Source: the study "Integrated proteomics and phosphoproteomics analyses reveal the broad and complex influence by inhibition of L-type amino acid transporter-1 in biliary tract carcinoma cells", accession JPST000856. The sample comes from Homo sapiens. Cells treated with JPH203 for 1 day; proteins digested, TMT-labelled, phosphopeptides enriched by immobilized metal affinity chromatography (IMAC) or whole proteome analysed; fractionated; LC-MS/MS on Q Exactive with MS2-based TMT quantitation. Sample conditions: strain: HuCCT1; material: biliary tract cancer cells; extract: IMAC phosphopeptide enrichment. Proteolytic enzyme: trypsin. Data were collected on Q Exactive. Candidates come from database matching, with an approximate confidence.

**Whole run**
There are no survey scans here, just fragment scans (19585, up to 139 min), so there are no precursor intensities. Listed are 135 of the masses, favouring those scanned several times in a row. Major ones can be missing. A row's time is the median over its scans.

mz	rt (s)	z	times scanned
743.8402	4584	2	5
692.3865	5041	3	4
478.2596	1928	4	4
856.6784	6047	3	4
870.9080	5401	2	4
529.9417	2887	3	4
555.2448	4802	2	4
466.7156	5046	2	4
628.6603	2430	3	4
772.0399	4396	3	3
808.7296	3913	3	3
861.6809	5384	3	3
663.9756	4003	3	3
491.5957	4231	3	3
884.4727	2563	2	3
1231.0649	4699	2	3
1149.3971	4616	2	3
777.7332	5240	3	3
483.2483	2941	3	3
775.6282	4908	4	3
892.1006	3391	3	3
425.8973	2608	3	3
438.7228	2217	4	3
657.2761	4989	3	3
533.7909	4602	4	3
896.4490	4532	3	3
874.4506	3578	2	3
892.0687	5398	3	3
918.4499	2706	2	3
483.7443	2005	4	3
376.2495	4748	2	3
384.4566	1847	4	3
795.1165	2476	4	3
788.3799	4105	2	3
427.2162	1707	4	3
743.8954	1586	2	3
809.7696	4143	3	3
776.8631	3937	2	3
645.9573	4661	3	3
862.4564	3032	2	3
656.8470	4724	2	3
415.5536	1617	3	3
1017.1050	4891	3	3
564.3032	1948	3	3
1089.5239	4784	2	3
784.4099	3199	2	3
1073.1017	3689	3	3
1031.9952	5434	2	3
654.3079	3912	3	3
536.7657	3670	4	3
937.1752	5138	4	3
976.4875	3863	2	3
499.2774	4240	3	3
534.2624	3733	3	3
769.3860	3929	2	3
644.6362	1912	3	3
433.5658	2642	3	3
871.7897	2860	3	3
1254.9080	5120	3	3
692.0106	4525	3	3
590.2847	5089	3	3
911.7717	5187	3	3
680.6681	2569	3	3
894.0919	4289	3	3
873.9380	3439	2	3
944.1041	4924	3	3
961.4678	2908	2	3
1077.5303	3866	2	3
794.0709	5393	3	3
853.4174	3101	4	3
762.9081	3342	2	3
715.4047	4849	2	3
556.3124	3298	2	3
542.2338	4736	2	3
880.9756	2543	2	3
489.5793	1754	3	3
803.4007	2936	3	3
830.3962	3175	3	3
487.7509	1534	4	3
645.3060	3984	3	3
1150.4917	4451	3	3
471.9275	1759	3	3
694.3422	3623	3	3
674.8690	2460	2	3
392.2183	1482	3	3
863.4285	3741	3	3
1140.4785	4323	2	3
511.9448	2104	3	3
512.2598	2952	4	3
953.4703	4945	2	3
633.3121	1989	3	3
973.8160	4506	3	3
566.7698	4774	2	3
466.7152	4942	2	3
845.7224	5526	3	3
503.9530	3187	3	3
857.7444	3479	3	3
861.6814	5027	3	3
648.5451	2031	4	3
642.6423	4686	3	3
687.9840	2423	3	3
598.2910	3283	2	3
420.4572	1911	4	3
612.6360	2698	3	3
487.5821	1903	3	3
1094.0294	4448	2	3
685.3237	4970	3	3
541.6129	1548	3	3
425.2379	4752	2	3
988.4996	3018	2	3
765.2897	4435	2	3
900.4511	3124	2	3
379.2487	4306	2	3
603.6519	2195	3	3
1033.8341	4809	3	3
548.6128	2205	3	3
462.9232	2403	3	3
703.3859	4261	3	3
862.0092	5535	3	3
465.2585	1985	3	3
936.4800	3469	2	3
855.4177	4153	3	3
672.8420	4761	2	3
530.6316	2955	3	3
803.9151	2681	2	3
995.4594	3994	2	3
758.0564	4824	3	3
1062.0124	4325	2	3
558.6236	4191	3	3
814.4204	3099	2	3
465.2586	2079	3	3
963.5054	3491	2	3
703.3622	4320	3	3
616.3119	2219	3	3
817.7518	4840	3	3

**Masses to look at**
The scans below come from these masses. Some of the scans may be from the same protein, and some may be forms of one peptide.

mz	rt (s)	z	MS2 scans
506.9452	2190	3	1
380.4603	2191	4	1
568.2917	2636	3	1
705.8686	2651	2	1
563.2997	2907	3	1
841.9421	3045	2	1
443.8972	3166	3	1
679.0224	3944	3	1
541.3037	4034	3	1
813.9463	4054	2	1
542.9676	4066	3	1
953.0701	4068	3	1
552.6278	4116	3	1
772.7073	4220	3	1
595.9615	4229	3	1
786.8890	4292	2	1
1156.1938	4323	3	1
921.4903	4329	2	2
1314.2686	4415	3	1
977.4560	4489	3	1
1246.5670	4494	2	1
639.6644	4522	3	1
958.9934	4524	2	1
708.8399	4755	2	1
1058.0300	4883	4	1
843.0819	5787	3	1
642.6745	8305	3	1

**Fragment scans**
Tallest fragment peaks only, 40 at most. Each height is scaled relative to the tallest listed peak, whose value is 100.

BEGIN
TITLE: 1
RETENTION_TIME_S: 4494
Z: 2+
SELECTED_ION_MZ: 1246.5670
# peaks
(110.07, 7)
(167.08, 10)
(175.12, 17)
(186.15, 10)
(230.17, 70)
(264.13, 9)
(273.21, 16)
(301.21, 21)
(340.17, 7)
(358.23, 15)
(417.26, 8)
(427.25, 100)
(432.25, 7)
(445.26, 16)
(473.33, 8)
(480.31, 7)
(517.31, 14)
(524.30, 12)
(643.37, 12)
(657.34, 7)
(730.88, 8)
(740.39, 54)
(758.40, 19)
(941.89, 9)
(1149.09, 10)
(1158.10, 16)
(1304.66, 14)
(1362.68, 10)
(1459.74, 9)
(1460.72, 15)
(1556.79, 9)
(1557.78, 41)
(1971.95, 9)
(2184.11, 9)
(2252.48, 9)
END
Match: [TMT6plex]-AGS[Phospho]PFS[Phospho]PPPSSSSLTGEAAISR, strong, 85%
Source protein: PDZ and LIM domain protein 2 (PDLIM2, Q96JY6)
Identified fragments: 175.12 y1, 230.17 cleaved tag, 273.21 a1, 301.21 b1, 358.23 b2, 427.25 b3-98, 517.31 y5, 524.30 b4-98, 1362.68 y14, 1459.74 y15, 1556.79 y16

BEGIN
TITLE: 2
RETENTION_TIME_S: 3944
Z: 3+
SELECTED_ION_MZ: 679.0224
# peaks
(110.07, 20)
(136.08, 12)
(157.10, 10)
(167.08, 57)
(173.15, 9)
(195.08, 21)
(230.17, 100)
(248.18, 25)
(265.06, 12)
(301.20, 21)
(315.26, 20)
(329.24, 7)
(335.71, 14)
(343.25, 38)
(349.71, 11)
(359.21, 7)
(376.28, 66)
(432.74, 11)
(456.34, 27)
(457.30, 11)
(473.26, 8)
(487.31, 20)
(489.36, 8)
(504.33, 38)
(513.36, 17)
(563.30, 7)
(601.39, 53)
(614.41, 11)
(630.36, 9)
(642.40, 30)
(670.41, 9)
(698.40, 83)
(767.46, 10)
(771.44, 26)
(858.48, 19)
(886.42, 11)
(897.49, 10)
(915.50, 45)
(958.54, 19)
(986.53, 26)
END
Match: [TMT6plex]-ILGEESGAPSPS[Phospho]PQK[TMT6plex], strong, 90%; [TMT6plex]-ILGEESGAPS[Phospho]PSPQK[TMT6plex], very weak, 5%
Too few site-determining ions to place the modification firmly.
Source protein: Serine/threonine-protein kinase TAO2 (TAOK2, Q9UL54)
Identified fragments (first sequence): 230.17 cleaved tag, 265.06 PS[Phospho] internal, 301.20 y3^2, 315.26 a1, 335.71 y4-98^2, 343.25 b1, 376.28 y1, 456.34 b2, 487.31 y2-17, 504.33 y2, 513.36 b3, 601.39 y3, 614.41 a4, 642.40 b4, 670.41 y4-98, 767.46 y5-98, 771.44 b5, 858.48 b6, 897.49 b7-18, 915.50 b7, 958.54 a8, 986.53 b8

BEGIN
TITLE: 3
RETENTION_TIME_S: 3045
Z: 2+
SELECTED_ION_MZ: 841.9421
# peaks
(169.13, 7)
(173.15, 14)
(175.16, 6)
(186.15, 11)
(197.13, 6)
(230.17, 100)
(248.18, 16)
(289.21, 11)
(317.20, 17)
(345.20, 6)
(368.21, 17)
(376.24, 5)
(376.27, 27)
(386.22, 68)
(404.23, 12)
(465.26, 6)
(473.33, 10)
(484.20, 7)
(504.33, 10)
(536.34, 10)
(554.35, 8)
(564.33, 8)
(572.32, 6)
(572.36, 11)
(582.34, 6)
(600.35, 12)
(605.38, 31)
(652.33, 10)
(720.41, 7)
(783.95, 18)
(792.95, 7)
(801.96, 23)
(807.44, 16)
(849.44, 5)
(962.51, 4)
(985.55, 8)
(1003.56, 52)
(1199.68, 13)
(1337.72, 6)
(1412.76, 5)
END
Match: [TMT6plex]-SS[Phospho]PVPVSDTQK[TMT6plex], very strong, 99%
Source protein: Nucleolar protein 8 (NOL8, Q76FK4)
Identified fragments: 169.13 PV-28 internal, 197.13 PV internal, 230.17 cleaved tag, 289.21 a1, 317.20 b1, 376.27 y1, 386.22 b2-98, 484.20 b2, 504.33 y2, 582.34 b4-98, 605.38 y3, 720.41 y4, 792.95 precursor-98^2, 807.44 y5, 985.55 y7-18, 1003.56 y7, 1199.68 y9

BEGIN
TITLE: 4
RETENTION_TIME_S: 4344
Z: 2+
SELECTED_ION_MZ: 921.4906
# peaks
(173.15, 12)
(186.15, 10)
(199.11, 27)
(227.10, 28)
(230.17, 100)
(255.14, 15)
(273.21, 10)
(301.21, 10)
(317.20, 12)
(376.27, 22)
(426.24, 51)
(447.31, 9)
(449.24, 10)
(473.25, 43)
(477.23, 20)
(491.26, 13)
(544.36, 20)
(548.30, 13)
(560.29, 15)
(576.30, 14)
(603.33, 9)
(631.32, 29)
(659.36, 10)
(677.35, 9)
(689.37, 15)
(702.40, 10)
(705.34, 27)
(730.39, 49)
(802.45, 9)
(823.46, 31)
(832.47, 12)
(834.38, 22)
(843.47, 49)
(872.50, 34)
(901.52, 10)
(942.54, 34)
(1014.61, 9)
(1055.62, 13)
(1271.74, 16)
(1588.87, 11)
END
Match: [TMT6plex]-AGDSAVLVLPPS[Phospho]PGPR, very strong, 99%
Source protein: PDZ and LIM domain protein 2 (PDLIM2, Q96JY6)
Identified fragments: 230.17 cleaved tag, 255.14 y2-17, 273.21 a1, 301.21 b1, 426.24 y4, 473.25 b3, 560.29 b4, 603.33 a5, 631.32 b5, 689.37 y7-98, 702.40 a6, 730.39 b6, 802.45 y8-98, 843.47 b7, 872.50 precursor-98^2, 901.52 y9-98, 942.54 b8, 1014.61 y10-98, 1055.62 b9, 1271.74 y13-98

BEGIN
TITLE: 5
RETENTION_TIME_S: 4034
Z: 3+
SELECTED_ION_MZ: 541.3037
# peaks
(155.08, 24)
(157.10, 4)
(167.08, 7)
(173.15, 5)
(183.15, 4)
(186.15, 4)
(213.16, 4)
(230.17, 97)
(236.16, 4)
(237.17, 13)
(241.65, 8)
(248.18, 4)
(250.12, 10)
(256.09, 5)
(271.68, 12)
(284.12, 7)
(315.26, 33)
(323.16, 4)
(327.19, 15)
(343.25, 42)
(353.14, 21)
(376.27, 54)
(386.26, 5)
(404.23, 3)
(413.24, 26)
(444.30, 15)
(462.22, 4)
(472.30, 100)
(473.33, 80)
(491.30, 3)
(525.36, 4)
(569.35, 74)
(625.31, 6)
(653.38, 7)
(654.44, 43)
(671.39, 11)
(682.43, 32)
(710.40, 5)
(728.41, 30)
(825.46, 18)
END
Match: not identified

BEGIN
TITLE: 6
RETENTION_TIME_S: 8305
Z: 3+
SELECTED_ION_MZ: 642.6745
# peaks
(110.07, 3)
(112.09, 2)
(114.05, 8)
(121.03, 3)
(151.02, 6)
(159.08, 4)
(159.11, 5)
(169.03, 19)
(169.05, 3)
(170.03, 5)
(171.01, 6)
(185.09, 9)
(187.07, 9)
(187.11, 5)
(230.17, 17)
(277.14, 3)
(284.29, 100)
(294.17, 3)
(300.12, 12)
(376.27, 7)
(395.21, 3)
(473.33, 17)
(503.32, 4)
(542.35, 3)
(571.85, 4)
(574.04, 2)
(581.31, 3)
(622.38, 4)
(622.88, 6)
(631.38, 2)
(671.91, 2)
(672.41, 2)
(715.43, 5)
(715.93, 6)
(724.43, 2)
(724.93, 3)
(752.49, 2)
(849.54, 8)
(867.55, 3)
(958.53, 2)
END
Match: [Acetyl]-AADVSVTHRPPLS[Phospho]PK[TMT6plex], very strong, 99%
Source protein: Isoform 2 of Ribonucleoprotein PTB-binding 1 (RAVER1, Q8IY67-2) (or a close relative)
Identified fragments: 110.07 immonium H, 112.09 immonium R-17, 114.05 b1, 185.09 b2, 230.17 cleaved tag, 300.12 b3, 376.27 y1, 395.21 THR internal, 473.33 y2, 503.32 y7-98^2, 542.35 y3-98, 571.85 y8-98^2, 622.38 y9-98^2, 622.88 y9-98^2 isotope, 671.91 y10-98^2, 672.41 y10-98^2 isotope, 715.43 y11-98^2, 715.93 y11-98^2 isotope, 752.49 y5-98, 849.54 y6-98

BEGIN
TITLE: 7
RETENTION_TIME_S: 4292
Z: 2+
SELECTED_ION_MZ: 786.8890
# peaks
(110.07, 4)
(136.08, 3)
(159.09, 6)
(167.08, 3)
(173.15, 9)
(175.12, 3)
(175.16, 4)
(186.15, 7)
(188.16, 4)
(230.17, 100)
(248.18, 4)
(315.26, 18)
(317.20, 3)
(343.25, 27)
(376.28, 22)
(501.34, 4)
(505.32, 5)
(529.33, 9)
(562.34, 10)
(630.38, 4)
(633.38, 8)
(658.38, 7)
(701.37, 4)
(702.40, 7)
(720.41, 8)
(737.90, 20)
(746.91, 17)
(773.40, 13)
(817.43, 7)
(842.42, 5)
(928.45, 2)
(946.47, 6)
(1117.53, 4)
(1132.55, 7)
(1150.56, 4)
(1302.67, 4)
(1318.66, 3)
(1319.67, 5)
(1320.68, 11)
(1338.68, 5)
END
Match: [TMT6plex]-LWEDS[Phospho]AGEK[TMT6plex], very strong, 99%
Source protein: Protein polybromo-1 (PBRM1, Q86U86)
Identified fragments: 159.09 immonium W, 230.17 cleaved tag, 315.26 a1, 343.25 b1, 376.28 y1, 501.34 a2, 505.32 y2, 529.33 b2, 562.34 y3, 630.38 a3, 633.38 y4, 658.38 b3, 702.40 y5-98, 737.90 precursor-98^2, 773.40 b4, 817.43 y6-98, 842.42 b5-98, 946.47 y7-98, 1132.55 y8-98

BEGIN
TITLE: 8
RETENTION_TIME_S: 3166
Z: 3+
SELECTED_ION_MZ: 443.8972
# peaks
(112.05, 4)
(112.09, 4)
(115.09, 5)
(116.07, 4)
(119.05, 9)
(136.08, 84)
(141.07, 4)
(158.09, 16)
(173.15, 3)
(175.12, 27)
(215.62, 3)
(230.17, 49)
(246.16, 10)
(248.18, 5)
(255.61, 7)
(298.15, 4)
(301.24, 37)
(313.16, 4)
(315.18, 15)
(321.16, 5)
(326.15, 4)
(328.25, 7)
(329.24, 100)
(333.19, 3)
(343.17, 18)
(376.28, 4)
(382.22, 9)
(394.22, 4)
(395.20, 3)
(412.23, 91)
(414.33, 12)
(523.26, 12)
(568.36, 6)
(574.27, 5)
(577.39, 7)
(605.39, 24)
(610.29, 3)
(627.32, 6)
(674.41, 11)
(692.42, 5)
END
Match: [TMT6plex]-VIYSQPS[Phospho]AR, very strong, 98%
Source protein: Junctional adhesion molecule A (F11R, Q9Y624)
Identified fragments: 112.09 immonium R-17, 136.08 immonium Y, 158.09 y1-17, 175.12 y1, 230.17 cleaved tag, 246.16 y2, 255.61 y4^2, 301.24 a1, 315.18 y3-98, 329.24 b1, 412.23 y4-98, 414.33 a2, 577.39 a3, 605.39 b3, 627.32 y6-98, 674.41 b4-18, 692.42 b4

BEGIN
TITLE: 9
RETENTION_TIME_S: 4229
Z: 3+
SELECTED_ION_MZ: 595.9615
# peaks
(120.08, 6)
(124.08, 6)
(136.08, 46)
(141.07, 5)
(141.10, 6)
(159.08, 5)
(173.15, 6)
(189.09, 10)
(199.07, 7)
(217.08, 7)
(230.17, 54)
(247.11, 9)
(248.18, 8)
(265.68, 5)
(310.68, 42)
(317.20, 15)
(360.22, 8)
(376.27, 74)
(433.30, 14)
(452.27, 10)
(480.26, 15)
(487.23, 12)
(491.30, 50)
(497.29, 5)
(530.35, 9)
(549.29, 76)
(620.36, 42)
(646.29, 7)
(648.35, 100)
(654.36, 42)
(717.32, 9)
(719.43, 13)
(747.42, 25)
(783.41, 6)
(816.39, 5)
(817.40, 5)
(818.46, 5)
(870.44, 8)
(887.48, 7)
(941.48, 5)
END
Match: [TMT6plex]-SYS[Phospho]VVASEYDK[TMT6plex], very strong, 99%
Source protein: E3 ubiquitin-protein ligase MYCBP2 (MYCBP2, O75592)
Identified fragments: 136.08 immonium Y, 141.07 AS-18 internal, 159.08 AS internal, 189.09 SE-28 internal, 199.07 SE-18 internal, 217.08 SE internal, 230.17 cleaved tag, 317.20 b1, 376.27 y1, 452.27 a2, 480.26 b2, 491.30 y2, 549.29 b3-98, 648.35 b4-98, 654.36 y3, 747.42 b5-98, 783.41 y4, 818.46 b6-98, 870.44 y5, 941.48 y6

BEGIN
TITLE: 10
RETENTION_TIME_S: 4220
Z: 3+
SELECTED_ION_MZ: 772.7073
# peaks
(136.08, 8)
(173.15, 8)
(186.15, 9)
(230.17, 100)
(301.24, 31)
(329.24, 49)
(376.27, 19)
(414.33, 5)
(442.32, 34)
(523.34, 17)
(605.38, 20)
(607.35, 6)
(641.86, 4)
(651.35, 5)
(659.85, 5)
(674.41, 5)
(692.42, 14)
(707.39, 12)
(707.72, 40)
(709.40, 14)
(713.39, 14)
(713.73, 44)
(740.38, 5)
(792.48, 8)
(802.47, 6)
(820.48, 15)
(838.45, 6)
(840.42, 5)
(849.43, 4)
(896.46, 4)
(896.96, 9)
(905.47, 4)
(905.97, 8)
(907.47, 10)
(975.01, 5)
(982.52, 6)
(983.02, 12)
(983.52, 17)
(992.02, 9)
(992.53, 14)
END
Compared with scan 8, this peptide measures about 986.43 Da heavier. Recurring here: that scan's b1, b3 and b4.
Match: [TMT6plex]-VIYSQPS[Phospho]ARS[Phospho]EGEFK[TMT6plex], strong, 95%
Source protein: Junctional adhesion molecule A (F11R, Q9Y624)
Identified fragments: 136.08 immonium Y, 230.17 cleaved tag, 301.24 a1, 329.24 b1, 376.27 y1, 414.33 a2, 442.32 b2, 523.34 y2, 605.38 b3, 607.35 b9-98^2, 674.41 b4-18, 692.42 b4, 792.48 a5, 802.47 b5-18, 820.48 b5, 838.45 y5, 907.47 y6-98

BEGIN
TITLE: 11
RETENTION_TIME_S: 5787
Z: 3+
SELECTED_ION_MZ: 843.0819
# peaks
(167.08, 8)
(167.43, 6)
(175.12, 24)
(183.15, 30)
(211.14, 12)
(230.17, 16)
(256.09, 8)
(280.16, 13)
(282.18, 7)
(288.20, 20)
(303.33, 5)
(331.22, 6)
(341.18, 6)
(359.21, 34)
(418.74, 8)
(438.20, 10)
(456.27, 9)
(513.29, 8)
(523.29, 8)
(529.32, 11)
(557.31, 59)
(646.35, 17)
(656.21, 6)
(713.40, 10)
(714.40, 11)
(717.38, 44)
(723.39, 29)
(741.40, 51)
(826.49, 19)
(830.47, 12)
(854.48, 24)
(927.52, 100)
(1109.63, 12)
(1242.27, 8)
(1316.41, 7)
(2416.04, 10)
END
Match: [TMT6plex]-EPTPSIAS[Phospho]DIS[Phospho]LPIATQELR, very strong, 98%
Source protein: Isoform 2 of Extended synaptotagmin-2 (ESYT2, A0FGR8-2) (or a close relative)
Identified fragments: 175.12 y1, 183.15 LP-28 internal, 211.14 LP internal, 230.17 cleaved tag, 282.18 PIA internal, 288.20 y2, 331.22 a1, 359.21 b1, 456.27 b2, 529.32 a3, 557.31 b3, 646.35 y5, 713.40 a5, 717.38 y6, 723.39 b5-18, 741.40 b5, 826.49 a6, 830.47 y7, 854.48 b6, 927.52 y8, 1109.63 y10-98

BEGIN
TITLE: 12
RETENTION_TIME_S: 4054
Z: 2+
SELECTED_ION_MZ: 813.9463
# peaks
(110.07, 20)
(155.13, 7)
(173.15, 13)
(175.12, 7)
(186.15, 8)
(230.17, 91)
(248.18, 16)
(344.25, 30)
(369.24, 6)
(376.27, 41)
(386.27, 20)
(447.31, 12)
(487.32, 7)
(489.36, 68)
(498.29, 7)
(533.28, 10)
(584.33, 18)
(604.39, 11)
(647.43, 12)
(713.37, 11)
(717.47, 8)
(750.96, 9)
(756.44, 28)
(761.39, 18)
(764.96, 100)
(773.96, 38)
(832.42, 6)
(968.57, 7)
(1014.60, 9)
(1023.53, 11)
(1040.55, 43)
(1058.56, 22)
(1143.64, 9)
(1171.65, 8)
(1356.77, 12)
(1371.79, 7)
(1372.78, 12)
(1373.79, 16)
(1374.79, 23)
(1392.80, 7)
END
Match: [TMT6plex]-RES[Phospho]EVLDLK[TMT6plex], very strong, 99%
Source protein: Pericentrin (PCNT, O95613)
Identified fragments: 230.17 cleaved tag, 376.27 y1, 386.27 b1, 487.32 a2, 489.36 y2, 498.29 b2-17, 584.33 b3-98, 604.39 y3, 713.37 b4-98, 717.47 y4, 764.96 precursor-98^2, 1014.60 y7-98, 1040.55 b7-98, 1143.64 y8-98

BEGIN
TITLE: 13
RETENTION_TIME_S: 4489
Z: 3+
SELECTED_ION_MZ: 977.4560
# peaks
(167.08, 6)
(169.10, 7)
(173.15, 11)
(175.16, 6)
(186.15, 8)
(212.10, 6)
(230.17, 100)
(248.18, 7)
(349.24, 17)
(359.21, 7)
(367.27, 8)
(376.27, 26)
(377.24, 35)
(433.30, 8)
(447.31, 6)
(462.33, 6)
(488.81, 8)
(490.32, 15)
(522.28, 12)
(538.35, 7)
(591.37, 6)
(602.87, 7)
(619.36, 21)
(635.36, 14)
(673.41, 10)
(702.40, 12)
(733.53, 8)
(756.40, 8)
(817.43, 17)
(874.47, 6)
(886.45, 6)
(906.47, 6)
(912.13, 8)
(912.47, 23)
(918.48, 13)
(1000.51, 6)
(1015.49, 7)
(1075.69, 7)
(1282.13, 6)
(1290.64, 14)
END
Match: [TMT6plex]-FLET[Phospho]DS[Phospho]EEEQEEVNEK[TMT6plex]K[TMT6plex], very strong, 99%
Source protein: Nucleolar protein 8 (NOL8, Q76FK4)
Identified fragments: 230.17 cleaved tag, 349.24 a1, 367.27 y2^2, 376.27 y1, 377.24 b1, 462.33 a2, 488.81 y4^2, 490.32 b2, 538.35 y5^2, 591.37 a3, 602.87 y6^2, 619.36 b3, 702.40 b4-98, 733.53 y2, 817.43 b5-98, 1075.69 y5

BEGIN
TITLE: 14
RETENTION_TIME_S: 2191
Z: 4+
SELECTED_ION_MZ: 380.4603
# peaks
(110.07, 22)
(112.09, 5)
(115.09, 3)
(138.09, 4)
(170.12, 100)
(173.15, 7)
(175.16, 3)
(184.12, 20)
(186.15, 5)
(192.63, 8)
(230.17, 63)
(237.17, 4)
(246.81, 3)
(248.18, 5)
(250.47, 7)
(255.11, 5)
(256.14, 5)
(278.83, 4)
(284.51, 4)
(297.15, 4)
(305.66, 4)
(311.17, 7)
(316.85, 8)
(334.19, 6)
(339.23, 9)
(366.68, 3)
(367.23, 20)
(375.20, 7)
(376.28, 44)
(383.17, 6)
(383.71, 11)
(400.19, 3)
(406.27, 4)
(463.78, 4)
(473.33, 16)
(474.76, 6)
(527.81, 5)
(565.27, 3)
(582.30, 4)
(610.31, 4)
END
Match: [TMT6plex]-HQDRLS[Phospho]PK[TMT6plex], very strong, 99%
Source protein: Isoform 2 of Coiled-coil domain-containing protein 50 (CCDC50, Q8IVM0-2)
Identified fragments: 110.07 immonium H, 112.09 immonium R-17, 184.12 b1^2, 230.17 cleaved tag, 237.17 y2^2, 256.14 b4^3, 297.15 b3-17^2, 305.66 b3^2, 339.23 a1, 367.23 b1, 375.20 b4-17^2, 376.28 y1, 383.71 b4^2, 400.19 QDR internal, 406.27 y5-98^2, 463.78 y6-98^2, 473.33 y2, 474.76 b6-98^2, 527.81 y7-98^2, 610.31 b3

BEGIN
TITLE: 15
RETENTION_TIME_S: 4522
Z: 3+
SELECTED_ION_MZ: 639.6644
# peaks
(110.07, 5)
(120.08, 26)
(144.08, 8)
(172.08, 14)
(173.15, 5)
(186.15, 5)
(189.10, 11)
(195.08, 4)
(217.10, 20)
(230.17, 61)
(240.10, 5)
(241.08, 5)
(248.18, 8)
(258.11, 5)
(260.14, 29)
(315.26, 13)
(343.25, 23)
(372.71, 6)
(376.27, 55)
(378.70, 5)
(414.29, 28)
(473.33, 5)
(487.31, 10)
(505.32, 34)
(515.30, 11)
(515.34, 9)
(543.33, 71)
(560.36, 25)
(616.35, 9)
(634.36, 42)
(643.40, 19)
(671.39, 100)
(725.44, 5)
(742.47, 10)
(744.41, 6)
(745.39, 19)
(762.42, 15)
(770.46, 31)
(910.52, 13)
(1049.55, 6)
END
Match: [TMT6plex]-IAEQVAS[Phospho]FQEEK[TMT6plex], very strong, 99%
Source protein: Catenin alpha-1 (CTNNA1, P35221)
Identified fragments: 120.08 immonium F, 230.17 cleaved tag, 240.10 EQ-18 internal, 258.11 EQ internal, 315.26 a1, 343.25 b1, 372.71 y4-18^2, 376.27 y1, 414.29 b2, 487.31 y2-18, 505.32 y2, 515.34 a3, 543.33 b3, 616.35 y3-18, 634.36 y3, 643.40 a4, 671.39 b4, 742.47 a5, 744.41 y4-18, 745.39 y4-17, 762.42 y4, 770.46 b5, 910.52 b7-98, 1049.55 y7-98

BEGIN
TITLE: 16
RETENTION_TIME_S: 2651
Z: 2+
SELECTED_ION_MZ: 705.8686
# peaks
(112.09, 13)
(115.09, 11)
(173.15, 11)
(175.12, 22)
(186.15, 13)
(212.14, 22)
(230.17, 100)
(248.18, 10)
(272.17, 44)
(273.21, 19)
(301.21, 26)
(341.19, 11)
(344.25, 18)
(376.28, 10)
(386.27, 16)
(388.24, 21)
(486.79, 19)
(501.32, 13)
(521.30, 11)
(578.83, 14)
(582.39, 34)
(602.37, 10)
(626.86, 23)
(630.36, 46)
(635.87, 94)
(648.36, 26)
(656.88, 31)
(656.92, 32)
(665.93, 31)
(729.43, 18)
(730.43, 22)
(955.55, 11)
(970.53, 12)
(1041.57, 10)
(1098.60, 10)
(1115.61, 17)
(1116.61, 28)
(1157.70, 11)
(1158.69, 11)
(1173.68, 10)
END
Match: [TMT6plex]-ASLEVSRS[Phospho]PR, very strong, 99%
Source protein: Dolichol-phosphate mannosyltransferase subunit 1 (DPM1, O60762)
Identified fragments: 112.09 immonium R-17, 175.12 y1, 230.17 cleaved tag, 272.17 y2, 273.21 a1, 301.21 b1, 341.19 y3-98, 388.24 b2, 486.79 b7^2, 501.32 b3, 521.30 b8-98^2, 602.37 a4, 630.36 b4, 656.88 precursor-98^2, 729.43 b5, 955.55 b7-17

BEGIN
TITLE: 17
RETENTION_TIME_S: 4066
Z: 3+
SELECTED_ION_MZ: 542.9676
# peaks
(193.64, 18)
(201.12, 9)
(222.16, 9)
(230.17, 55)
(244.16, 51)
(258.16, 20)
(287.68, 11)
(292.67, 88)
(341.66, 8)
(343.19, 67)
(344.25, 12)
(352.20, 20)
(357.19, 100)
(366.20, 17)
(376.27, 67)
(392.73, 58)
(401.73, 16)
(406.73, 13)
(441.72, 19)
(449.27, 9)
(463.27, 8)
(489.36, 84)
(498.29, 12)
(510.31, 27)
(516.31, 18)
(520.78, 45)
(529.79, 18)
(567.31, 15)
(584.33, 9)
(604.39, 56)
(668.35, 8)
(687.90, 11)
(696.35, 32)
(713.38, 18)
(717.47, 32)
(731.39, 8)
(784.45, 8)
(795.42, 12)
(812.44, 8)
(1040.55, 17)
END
The same neutral mass as scan 12, at another charge and at about the same time. Shared peaks include that scan's y1, y2, y3 and y4.
Match: [TMT6plex]-RES[Phospho]EVLDLK[TMT6plex], very strong, 99%
Source protein: Pericentrin (PCNT, O95613)
Identified fragments: 193.64 b1^2, 230.17 cleaved tag, 258.16 b2^2, 292.67 b3-98^2, 341.66 b3^2, 357.19 b4-98^2, 376.27 y1, 406.73 b5-98^2, 463.27 b6-98^2, 489.36 y2, 498.29 b2-17, 510.31 precursor-98^3, 520.78 b7-98^2, 584.33 b3-98, 604.39 y3, 713.38 b4-98, 717.47 y4, 812.44 b5-98, 1040.55 b7-98

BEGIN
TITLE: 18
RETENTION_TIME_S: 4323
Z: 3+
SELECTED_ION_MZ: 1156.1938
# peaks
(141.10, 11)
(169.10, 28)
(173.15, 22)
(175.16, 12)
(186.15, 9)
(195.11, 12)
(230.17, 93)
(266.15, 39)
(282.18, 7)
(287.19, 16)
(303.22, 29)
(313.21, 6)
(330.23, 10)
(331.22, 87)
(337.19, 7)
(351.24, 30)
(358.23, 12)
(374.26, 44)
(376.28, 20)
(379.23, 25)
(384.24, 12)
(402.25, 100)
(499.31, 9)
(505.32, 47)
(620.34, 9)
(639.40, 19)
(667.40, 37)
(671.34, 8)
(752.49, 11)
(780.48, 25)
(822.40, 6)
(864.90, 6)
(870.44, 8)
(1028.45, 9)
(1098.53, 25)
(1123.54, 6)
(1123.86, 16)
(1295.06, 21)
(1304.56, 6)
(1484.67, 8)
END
Match: [TMT6plex]-TAPPALPTGYDS[Phospho]EEEEESRPMSYDEK[TMT6plex], moderate, 65%; [TMT6plex]-TAPPALPT[Phospho]GYDSEEEEESRPMSYDEK[TMT6plex], very weak, 25%; [TMT6plex]-TAPPALPTGYDSEEEEES[Phospho]RPMSYDEK[TMT6plex], very weak, 10%
Too few site-determining ions to place the modification firmly.
Source protein: Bromodomain-containing protein 2 (BRD2, P25440)
Identified fragments (first sequence): 141.10 AP-28 internal, 169.10 AP internal, 195.11 PP internal, 230.17 cleaved tag, 266.15 APP internal, 282.18 PAL internal, 303.22 a1, 331.22 b1, 337.19 APPA internal, 374.26 a2, 376.28 y1, 379.23 PPAL internal, 384.24 b2-18, 402.25 b2, 499.31 b3, 505.32 y2, 620.34 y3, 639.40 a5, 667.40 b5, 671.34 y9^2, 752.49 a6, 780.48 b6, 864.90 y12^2, 870.44 y5, 1028.45 y15-98^2, 1098.53 y7, 1123.54 precursor-98^3, 1123.86 precursor-98^3 isotope, 1295.06 y20-98^2

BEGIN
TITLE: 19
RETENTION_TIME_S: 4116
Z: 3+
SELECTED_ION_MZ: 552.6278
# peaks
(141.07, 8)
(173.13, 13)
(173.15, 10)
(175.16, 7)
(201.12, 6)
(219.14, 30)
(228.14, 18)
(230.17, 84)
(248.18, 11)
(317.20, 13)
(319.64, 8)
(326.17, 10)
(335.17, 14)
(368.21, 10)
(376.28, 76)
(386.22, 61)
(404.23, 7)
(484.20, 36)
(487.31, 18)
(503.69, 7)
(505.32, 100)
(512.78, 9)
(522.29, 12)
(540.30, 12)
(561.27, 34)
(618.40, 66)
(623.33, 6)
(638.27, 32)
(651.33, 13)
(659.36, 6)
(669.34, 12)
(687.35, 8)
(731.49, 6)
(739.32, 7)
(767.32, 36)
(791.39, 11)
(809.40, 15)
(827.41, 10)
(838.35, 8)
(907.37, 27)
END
Match: [TMT6plex]-SS[Phospho]PGEASLLEK[TMT6plex], very strong, 99%
Source protein: Nucleolar protein 8 (NOL8, Q76FK4)
Identified fragments: 173.13 SL-28 internal, 201.12 SL internal, 230.17 cleaved tag, 317.20 b1, 376.28 y1, 386.22 b2-98, 484.20 b2, 487.31 y2-18, 505.32 y2, 540.30 b4-98, 618.40 y3, 638.27 b4, 669.34 b5-98, 731.49 y4, 739.32 a5, 767.32 b5, 827.41 b7-98, 838.35 b6, 907.37 b7-18

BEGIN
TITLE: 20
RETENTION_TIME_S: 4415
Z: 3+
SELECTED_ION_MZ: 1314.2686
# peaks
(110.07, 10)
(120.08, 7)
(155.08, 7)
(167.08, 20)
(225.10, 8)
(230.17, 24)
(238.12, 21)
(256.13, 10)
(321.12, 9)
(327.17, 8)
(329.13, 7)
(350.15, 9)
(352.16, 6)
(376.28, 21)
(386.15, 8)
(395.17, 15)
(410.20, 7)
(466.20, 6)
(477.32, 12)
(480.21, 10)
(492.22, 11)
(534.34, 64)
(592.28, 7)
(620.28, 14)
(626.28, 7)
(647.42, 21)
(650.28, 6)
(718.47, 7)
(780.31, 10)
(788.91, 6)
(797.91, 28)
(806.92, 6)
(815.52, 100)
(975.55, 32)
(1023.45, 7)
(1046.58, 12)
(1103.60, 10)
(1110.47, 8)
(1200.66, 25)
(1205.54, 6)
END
Match: unknown

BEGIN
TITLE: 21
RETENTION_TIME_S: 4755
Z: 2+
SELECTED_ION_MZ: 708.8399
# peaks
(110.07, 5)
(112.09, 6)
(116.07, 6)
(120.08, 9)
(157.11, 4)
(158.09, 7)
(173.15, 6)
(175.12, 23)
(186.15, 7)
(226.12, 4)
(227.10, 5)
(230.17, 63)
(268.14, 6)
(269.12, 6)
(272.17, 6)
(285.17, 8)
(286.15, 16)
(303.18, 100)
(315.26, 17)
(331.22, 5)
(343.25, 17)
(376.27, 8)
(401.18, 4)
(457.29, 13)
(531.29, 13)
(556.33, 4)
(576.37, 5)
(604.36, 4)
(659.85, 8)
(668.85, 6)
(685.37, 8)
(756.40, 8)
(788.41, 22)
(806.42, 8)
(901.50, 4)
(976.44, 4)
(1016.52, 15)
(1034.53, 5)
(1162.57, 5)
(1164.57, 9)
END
Match: [TMT6plex]-INFS[Phospho]DLDQR, very strong, 99%
Source protein: Pericentriolar material 1 protein (PCM1, Q15154)
Identified fragments: 112.09 immonium R-17, 120.08 immonium F, 157.11 y1-18, 158.09 y1-17, 175.12 y1, 230.17 cleaved tag, 285.17 y2-18, 286.15 y2-17, 303.18 y2, 315.26 a1, 343.25 b1, 401.18 y3-17, 457.29 b2, 531.29 y4, 576.37 a3, 604.36 b3, 659.85 precursor-98^2, 788.41 b5-98, 901.50 b6-98, 976.44 y8-98, 1016.52 b7-98

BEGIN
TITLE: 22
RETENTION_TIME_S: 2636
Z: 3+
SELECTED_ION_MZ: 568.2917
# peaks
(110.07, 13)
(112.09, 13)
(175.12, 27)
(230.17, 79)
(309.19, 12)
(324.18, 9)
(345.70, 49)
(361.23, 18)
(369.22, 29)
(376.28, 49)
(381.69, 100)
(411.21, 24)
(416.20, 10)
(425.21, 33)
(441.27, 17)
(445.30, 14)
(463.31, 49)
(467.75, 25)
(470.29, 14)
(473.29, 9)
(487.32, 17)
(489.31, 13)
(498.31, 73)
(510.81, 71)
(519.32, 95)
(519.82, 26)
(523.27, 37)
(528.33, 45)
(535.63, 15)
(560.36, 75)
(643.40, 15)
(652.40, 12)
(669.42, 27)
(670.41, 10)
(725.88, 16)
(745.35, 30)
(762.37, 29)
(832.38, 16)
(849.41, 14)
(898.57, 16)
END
Match: [TMT6plex]-RTC[Carbamidomethyl]DSIT[Phospho]PSK[TMT6plex], very strong, 99%
Source protein: Nucleolar protein 8 (NOL8, Q76FK4)
Identified fragments: 112.09 immonium R-17, 230.17 cleaved tag, 324.18 b3^2, 376.28 y1, 381.69 b4^2, 416.20 b5-18^2, 425.21 b5^2, 445.30 y2-18, 463.31 y2, 470.29 b2-17, 487.32 b2, 523.27 b7-98^2, 535.63 precursor-98^3, 560.36 y3, 643.40 y4-98, 745.35 b4-17, 762.37 b4, 832.38 b5-17, 849.41 b5

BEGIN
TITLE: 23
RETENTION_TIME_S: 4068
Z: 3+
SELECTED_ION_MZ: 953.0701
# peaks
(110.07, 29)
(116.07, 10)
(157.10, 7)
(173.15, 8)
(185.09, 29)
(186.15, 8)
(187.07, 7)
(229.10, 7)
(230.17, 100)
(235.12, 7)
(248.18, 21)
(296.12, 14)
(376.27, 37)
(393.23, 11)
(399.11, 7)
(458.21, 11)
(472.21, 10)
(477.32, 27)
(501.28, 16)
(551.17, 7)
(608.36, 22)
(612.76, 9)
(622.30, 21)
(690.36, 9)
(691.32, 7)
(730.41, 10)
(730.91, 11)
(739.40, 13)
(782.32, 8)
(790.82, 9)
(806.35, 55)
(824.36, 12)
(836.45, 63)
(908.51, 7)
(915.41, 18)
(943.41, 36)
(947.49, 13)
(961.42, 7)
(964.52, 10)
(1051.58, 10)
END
Match: [TMT6plex]-YGGDS[Phospho]DHPS[Phospho]DGETSVQPMMTK[TMT6plex], very weak, 25%; [TMT6plex]-YGGDS[Phospho]DHPSDGET[Phospho]SVQPMMTK[TMT6plex], very weak, 20%; [TMT6plex]-YGGDS[Phospho]DHPSDGETS[Phospho]VQPMMTK[TMT6plex], very weak, 20%; [TMT6plex]-YGGDSDHPS[Phospho]DGET[Phospho]SVQPMMTK[TMT6plex], very weak, 15%
Too few site-determining ions to place the modification firmly.
Source protein: Microprocessor complex subunit DGCR8 (DGCR8, Q8WYQ5), if the peptide is right
Identified fragments (first sequence): 110.07 immonium H, 187.07 GE internal, 229.10 PM internal, 230.17 cleaved tag, 235.12 HP internal, 376.27 y1, 393.23 b1, 472.21 b7-98^2, 477.32 y2, 608.36 y3, 622.30 b4, 691.32 b5-98, 739.40 y4, 806.35 b6-98, 836.45 y5, 943.41 b7-98, 947.49 y6-17, 964.52 y6

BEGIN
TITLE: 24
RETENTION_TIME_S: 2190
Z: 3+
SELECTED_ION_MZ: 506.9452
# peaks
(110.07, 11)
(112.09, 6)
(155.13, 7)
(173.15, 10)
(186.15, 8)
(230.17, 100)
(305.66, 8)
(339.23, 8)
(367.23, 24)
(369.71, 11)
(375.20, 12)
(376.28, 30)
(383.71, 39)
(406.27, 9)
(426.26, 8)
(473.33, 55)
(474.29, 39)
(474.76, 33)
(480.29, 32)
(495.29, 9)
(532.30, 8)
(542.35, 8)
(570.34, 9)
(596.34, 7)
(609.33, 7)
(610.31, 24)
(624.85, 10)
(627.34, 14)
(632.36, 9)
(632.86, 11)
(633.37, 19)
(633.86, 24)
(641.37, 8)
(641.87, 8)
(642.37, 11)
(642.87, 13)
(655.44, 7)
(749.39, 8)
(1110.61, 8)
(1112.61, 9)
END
Same neutral mass as scan 14, in a different charge state and at about the same time. Recurring here: that scan's b1, b3, b3^2, b4^2, y1 and y2.
Match: [TMT6plex]-HQDRLS[Phospho]PK[TMT6plex], very strong, 99%
Source protein: Isoform 2 of Coiled-coil domain-containing protein 50 (CCDC50, Q8IVM0-2)
Identified fragments: 110.07 immonium H, 112.09 immonium R-17, 230.17 cleaved tag, 305.66 b3^2, 339.23 a1, 367.23 b1, 375.20 b4-17^2, 376.28 y1, 383.71 b4^2, 406.27 y5-98^2, 473.33 y2, 474.29 precursor-98^3, 474.76 b6-98^2, 495.29 b2, 542.35 y3-98, 610.31 b3, 655.44 y4-98, 749.39 b4-17

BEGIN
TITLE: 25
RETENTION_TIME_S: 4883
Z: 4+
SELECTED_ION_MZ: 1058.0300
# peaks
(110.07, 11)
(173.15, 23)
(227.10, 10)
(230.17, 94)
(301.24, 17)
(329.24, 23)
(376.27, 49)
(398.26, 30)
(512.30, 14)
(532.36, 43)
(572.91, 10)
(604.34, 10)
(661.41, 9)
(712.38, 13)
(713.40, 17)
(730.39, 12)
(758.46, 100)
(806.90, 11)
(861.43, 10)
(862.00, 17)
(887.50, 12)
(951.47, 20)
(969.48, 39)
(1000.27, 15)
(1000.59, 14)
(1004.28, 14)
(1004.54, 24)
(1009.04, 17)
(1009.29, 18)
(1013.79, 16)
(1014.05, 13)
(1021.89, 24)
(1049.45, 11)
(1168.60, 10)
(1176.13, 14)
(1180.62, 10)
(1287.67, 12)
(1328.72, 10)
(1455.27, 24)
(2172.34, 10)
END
Match: [TMT6plex]-VS[Phospho]NAESST[Phospho]PK[TMT6plex]EEPSSIEDRDPQILLEPEGVK[TMT6plex] with an M+1 precursor, weak, 45%; [TMT6plex]-VS[Phospho]NAESS[Phospho]TPK[TMT6plex]EEPSSIEDRDPQILLEPEGVK[TMT6plex] with an M+1 precursor, very weak, 15%; [TMT6plex]-VS[Phospho]NAES[Phospho]STPK[TMT6plex]EEPSSIEDRDPQILLEPEGVK[TMT6plex] with an M+1 precursor, very weak, 15%
Too few site-determining ions to place the modification firmly.
Source protein: Fibroblast growth factor receptor substrate 2 (FRS2, Q8WU20), if the peptide is right
Identified fragments (first sequence): 227.10 EP internal, 230.17 cleaved tag, 301.24 a1, 329.24 b1, 376.27 y1, 398.26 b2-98, 512.30 b3-98, 532.36 y3, 661.41 y4, 712.38 b5-98, 713.40 PK[TMT6plex]EE internal, 758.46 y5, 862.00 y13^2, 887.50 y6, 1000.59 y7, 1021.89 y23^3, 1176.13 y19^2

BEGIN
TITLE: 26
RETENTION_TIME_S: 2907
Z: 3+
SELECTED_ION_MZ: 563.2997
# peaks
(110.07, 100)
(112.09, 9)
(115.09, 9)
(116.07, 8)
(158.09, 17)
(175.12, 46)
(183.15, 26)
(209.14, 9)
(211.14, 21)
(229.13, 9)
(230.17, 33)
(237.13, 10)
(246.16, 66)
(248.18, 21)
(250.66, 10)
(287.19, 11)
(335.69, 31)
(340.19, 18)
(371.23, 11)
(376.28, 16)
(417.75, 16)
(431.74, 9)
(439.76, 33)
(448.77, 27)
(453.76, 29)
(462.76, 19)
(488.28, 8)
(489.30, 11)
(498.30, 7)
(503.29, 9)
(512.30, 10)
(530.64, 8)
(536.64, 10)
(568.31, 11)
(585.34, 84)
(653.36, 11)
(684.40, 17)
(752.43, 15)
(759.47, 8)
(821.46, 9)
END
Match: [TMT6plex]-NRTS[Phospho]VHVPLEAR, moderate, 75%; [TMT6plex]-NRT[Phospho]SVHVPLEAR, very weak, 25%
Too few site-determining ions to place the modification firmly.
Source protein: Fibroblast growth factor receptor substrate 2 (FRS2, Q8WU20)
Identified fragments (first sequence): 110.07 immonium H, 112.09 immonium R-17, 158.09 y1-17, 175.12 y1, 183.15 PL-28 internal, 209.14 VH-28 internal, 211.14 PL internal, 229.13 y2-17, 230.17 cleaved tag, 237.13 VH internal, 246.16 y2, 250.66 b2^2, 335.69 b4-98^2, 340.19 PLE internal, 453.76 b6-98^2, 488.28 y4, 503.29 b7-98^2, 530.64 precursor-98^3, 568.31 y5-17, 585.34 y5, 684.40 y6, 821.46 y7

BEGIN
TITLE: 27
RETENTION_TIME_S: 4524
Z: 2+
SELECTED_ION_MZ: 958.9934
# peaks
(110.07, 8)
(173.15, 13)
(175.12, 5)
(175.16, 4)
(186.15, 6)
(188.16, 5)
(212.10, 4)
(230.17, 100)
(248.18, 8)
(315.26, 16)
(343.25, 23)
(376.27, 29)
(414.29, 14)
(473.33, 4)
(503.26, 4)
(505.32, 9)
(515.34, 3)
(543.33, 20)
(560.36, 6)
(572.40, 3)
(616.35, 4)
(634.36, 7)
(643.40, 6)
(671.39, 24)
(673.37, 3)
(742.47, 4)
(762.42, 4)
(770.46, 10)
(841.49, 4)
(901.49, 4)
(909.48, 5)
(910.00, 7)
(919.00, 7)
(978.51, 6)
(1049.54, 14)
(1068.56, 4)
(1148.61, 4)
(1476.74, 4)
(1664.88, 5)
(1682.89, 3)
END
Same neutral mass as scan 15, at another charge and at about the same time. Recurring here: scan 15's b2, b3, b4, b5, y1, y2, y3 and y4.
Match: [TMT6plex]-IAEQVAS[Phospho]FQEEK[TMT6plex], very strong, 99%
Source protein: Catenin alpha-1 (CTNNA1, P35221)
Identified fragments: 230.17 cleaved tag, 315.26 a1, 343.25 b1, 376.27 y1, 414.29 b2, 505.32 y2, 515.34 a3, 543.33 b3, 616.35 y3-18, 634.36 y3, 643.40 a4, 671.39 b4, 742.47 a5, 762.42 y4, 770.46 b5, 841.49 b6, 909.48 y5, 910.00 precursor-98^2, 978.51 y6-98, 1049.54 y7-98, 1148.61 y8-98, 1476.74 y11-98

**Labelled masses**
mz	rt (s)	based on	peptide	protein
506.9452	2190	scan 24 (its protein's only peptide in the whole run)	[TMT6plex]-HQDRLS[Phospho]PK[TMT6plex]	CCDC50 (rests on one peptide)
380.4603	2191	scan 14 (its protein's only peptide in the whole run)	[TMT6plex]-HQDRLS[Phospho]PK[TMT6plex]	CCDC50 (rests on one peptide)
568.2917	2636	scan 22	[TMT6plex]-RTC[Carbamidomethyl]DSIT[Phospho]PSK[TMT6plex]	NOL8
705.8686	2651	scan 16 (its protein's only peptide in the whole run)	[TMT6plex]-ASLEVSRS[Phospho]PR	DPM1 (rests on one peptide)
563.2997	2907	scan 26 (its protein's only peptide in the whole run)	[TMT6plex]-NRTS[Phospho]VHVPLEAR (site uncertain)	FRS2 (rests on one peptide)
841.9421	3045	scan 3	[TMT6plex]-SS[Phospho]PVPVSDTQK[TMT6plex]	NOL8
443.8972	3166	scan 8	[TMT6plex]-VIYSQPS[Phospho]AR	F11R
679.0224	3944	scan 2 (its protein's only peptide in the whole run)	[TMT6plex]-ILGEESGAPSPS[Phospho]PQK[TMT6plex] (site uncertain)	TAOK2 (rests on one peptide)
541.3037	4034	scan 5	no label	-
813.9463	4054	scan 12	[TMT6plex]-RES[Phospho]EVLDLK[TMT6plex]	PCNT
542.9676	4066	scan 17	[TMT6plex]-RES[Phospho]EVLDLK[TMT6plex]	PCNT
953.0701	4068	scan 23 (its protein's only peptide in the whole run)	[TMT6plex]-YGGDS[Phospho]DHPS[Phospho]DGETSVQPMMTK[TMT6plex] (only a guess)	DGCR8, if the peptide is right (rests on one peptide)
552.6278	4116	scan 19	[TMT6plex]-SS[Phospho]PGEASLLEK[TMT6plex]	NOL8
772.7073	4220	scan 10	[TMT6plex]-VIYSQPS[Phospho]ARS[Phospho]EGEFK[TMT6plex]	F11R
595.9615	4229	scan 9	[TMT6plex]-SYS[Phospho]VVASEYDK[TMT6plex]	MYCBP2
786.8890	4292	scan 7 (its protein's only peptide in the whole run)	[TMT6plex]-LWEDS[Phospho]AGEK[TMT6plex]	PBRM1 (rests on one peptide)
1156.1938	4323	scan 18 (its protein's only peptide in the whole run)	[TMT6plex]-TAPPALPTGYDS[Phospho]EEEEESRPMSYDEK[TMT6plex] (site uncertain)	BRD2 (rests on one peptide)
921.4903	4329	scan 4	[TMT6plex]-AGDSAVLVLPPS[Phospho]PGPR	PDLIM2
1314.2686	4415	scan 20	no label	-
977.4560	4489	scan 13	[TMT6plex]-FLET[Phospho]DS[Phospho]EEEQEEVNEK[TMT6plex]K[TMT6plex]	NOL8
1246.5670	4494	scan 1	[TMT6plex]-AGS[Phospho]PFS[Phospho]PPPSSSSLTGEAAISR	PDLIM2
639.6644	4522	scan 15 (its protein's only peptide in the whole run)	[TMT6plex]-IAEQVAS[Phospho]FQEEK[TMT6plex]	CTNNA1 (rests on one peptide)
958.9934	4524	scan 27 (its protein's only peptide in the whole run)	[TMT6plex]-IAEQVAS[Phospho]FQEEK[TMT6plex]	CTNNA1 (rests on one peptide)
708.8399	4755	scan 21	[TMT6plex]-INFS[Phospho]DLDQR	PCM1
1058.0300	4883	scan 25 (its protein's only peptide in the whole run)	[TMT6plex]-VS[Phospho]NAESST[Phospho]PK[TMT6plex]EEPSSIEDRDPQILLEPEGVK[TMT6plex] with an M+1 precursor (only a guess)	FRS2, if the peptide is right (rests on one peptide)
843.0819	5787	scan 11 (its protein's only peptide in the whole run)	[TMT6plex]-EPTPSIAS[Phospho]DIS[Phospho]LPIATQELR	ESYT2 (or a close relative) (rests on one peptide)
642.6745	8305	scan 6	[Acetyl]-AADVSVTHRPPLS[Phospho]PK[TMT6plex]	RAVER1 (or a close relative)

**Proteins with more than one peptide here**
- Scans 1 and 4: 2 peptides of PDZ and LIM domain protein 2 (PDLIM2, Q96JY6). These scans cover residues 132-153 and 186-201 of its 352 residues.
- Scans 3, 13, 19 and 22: 4 peptides of Nucleolar protein 8 (NOL8, Q76FK4). These scans cover residues 257-277, 885-901 and 1098-1108 of its 1167 residues.
- Scans 8 and 10: 2 peptides of Junctional adhesion molecule A (F11R, Q9Y624). These scans cover residues 278-292 of its 299 residues.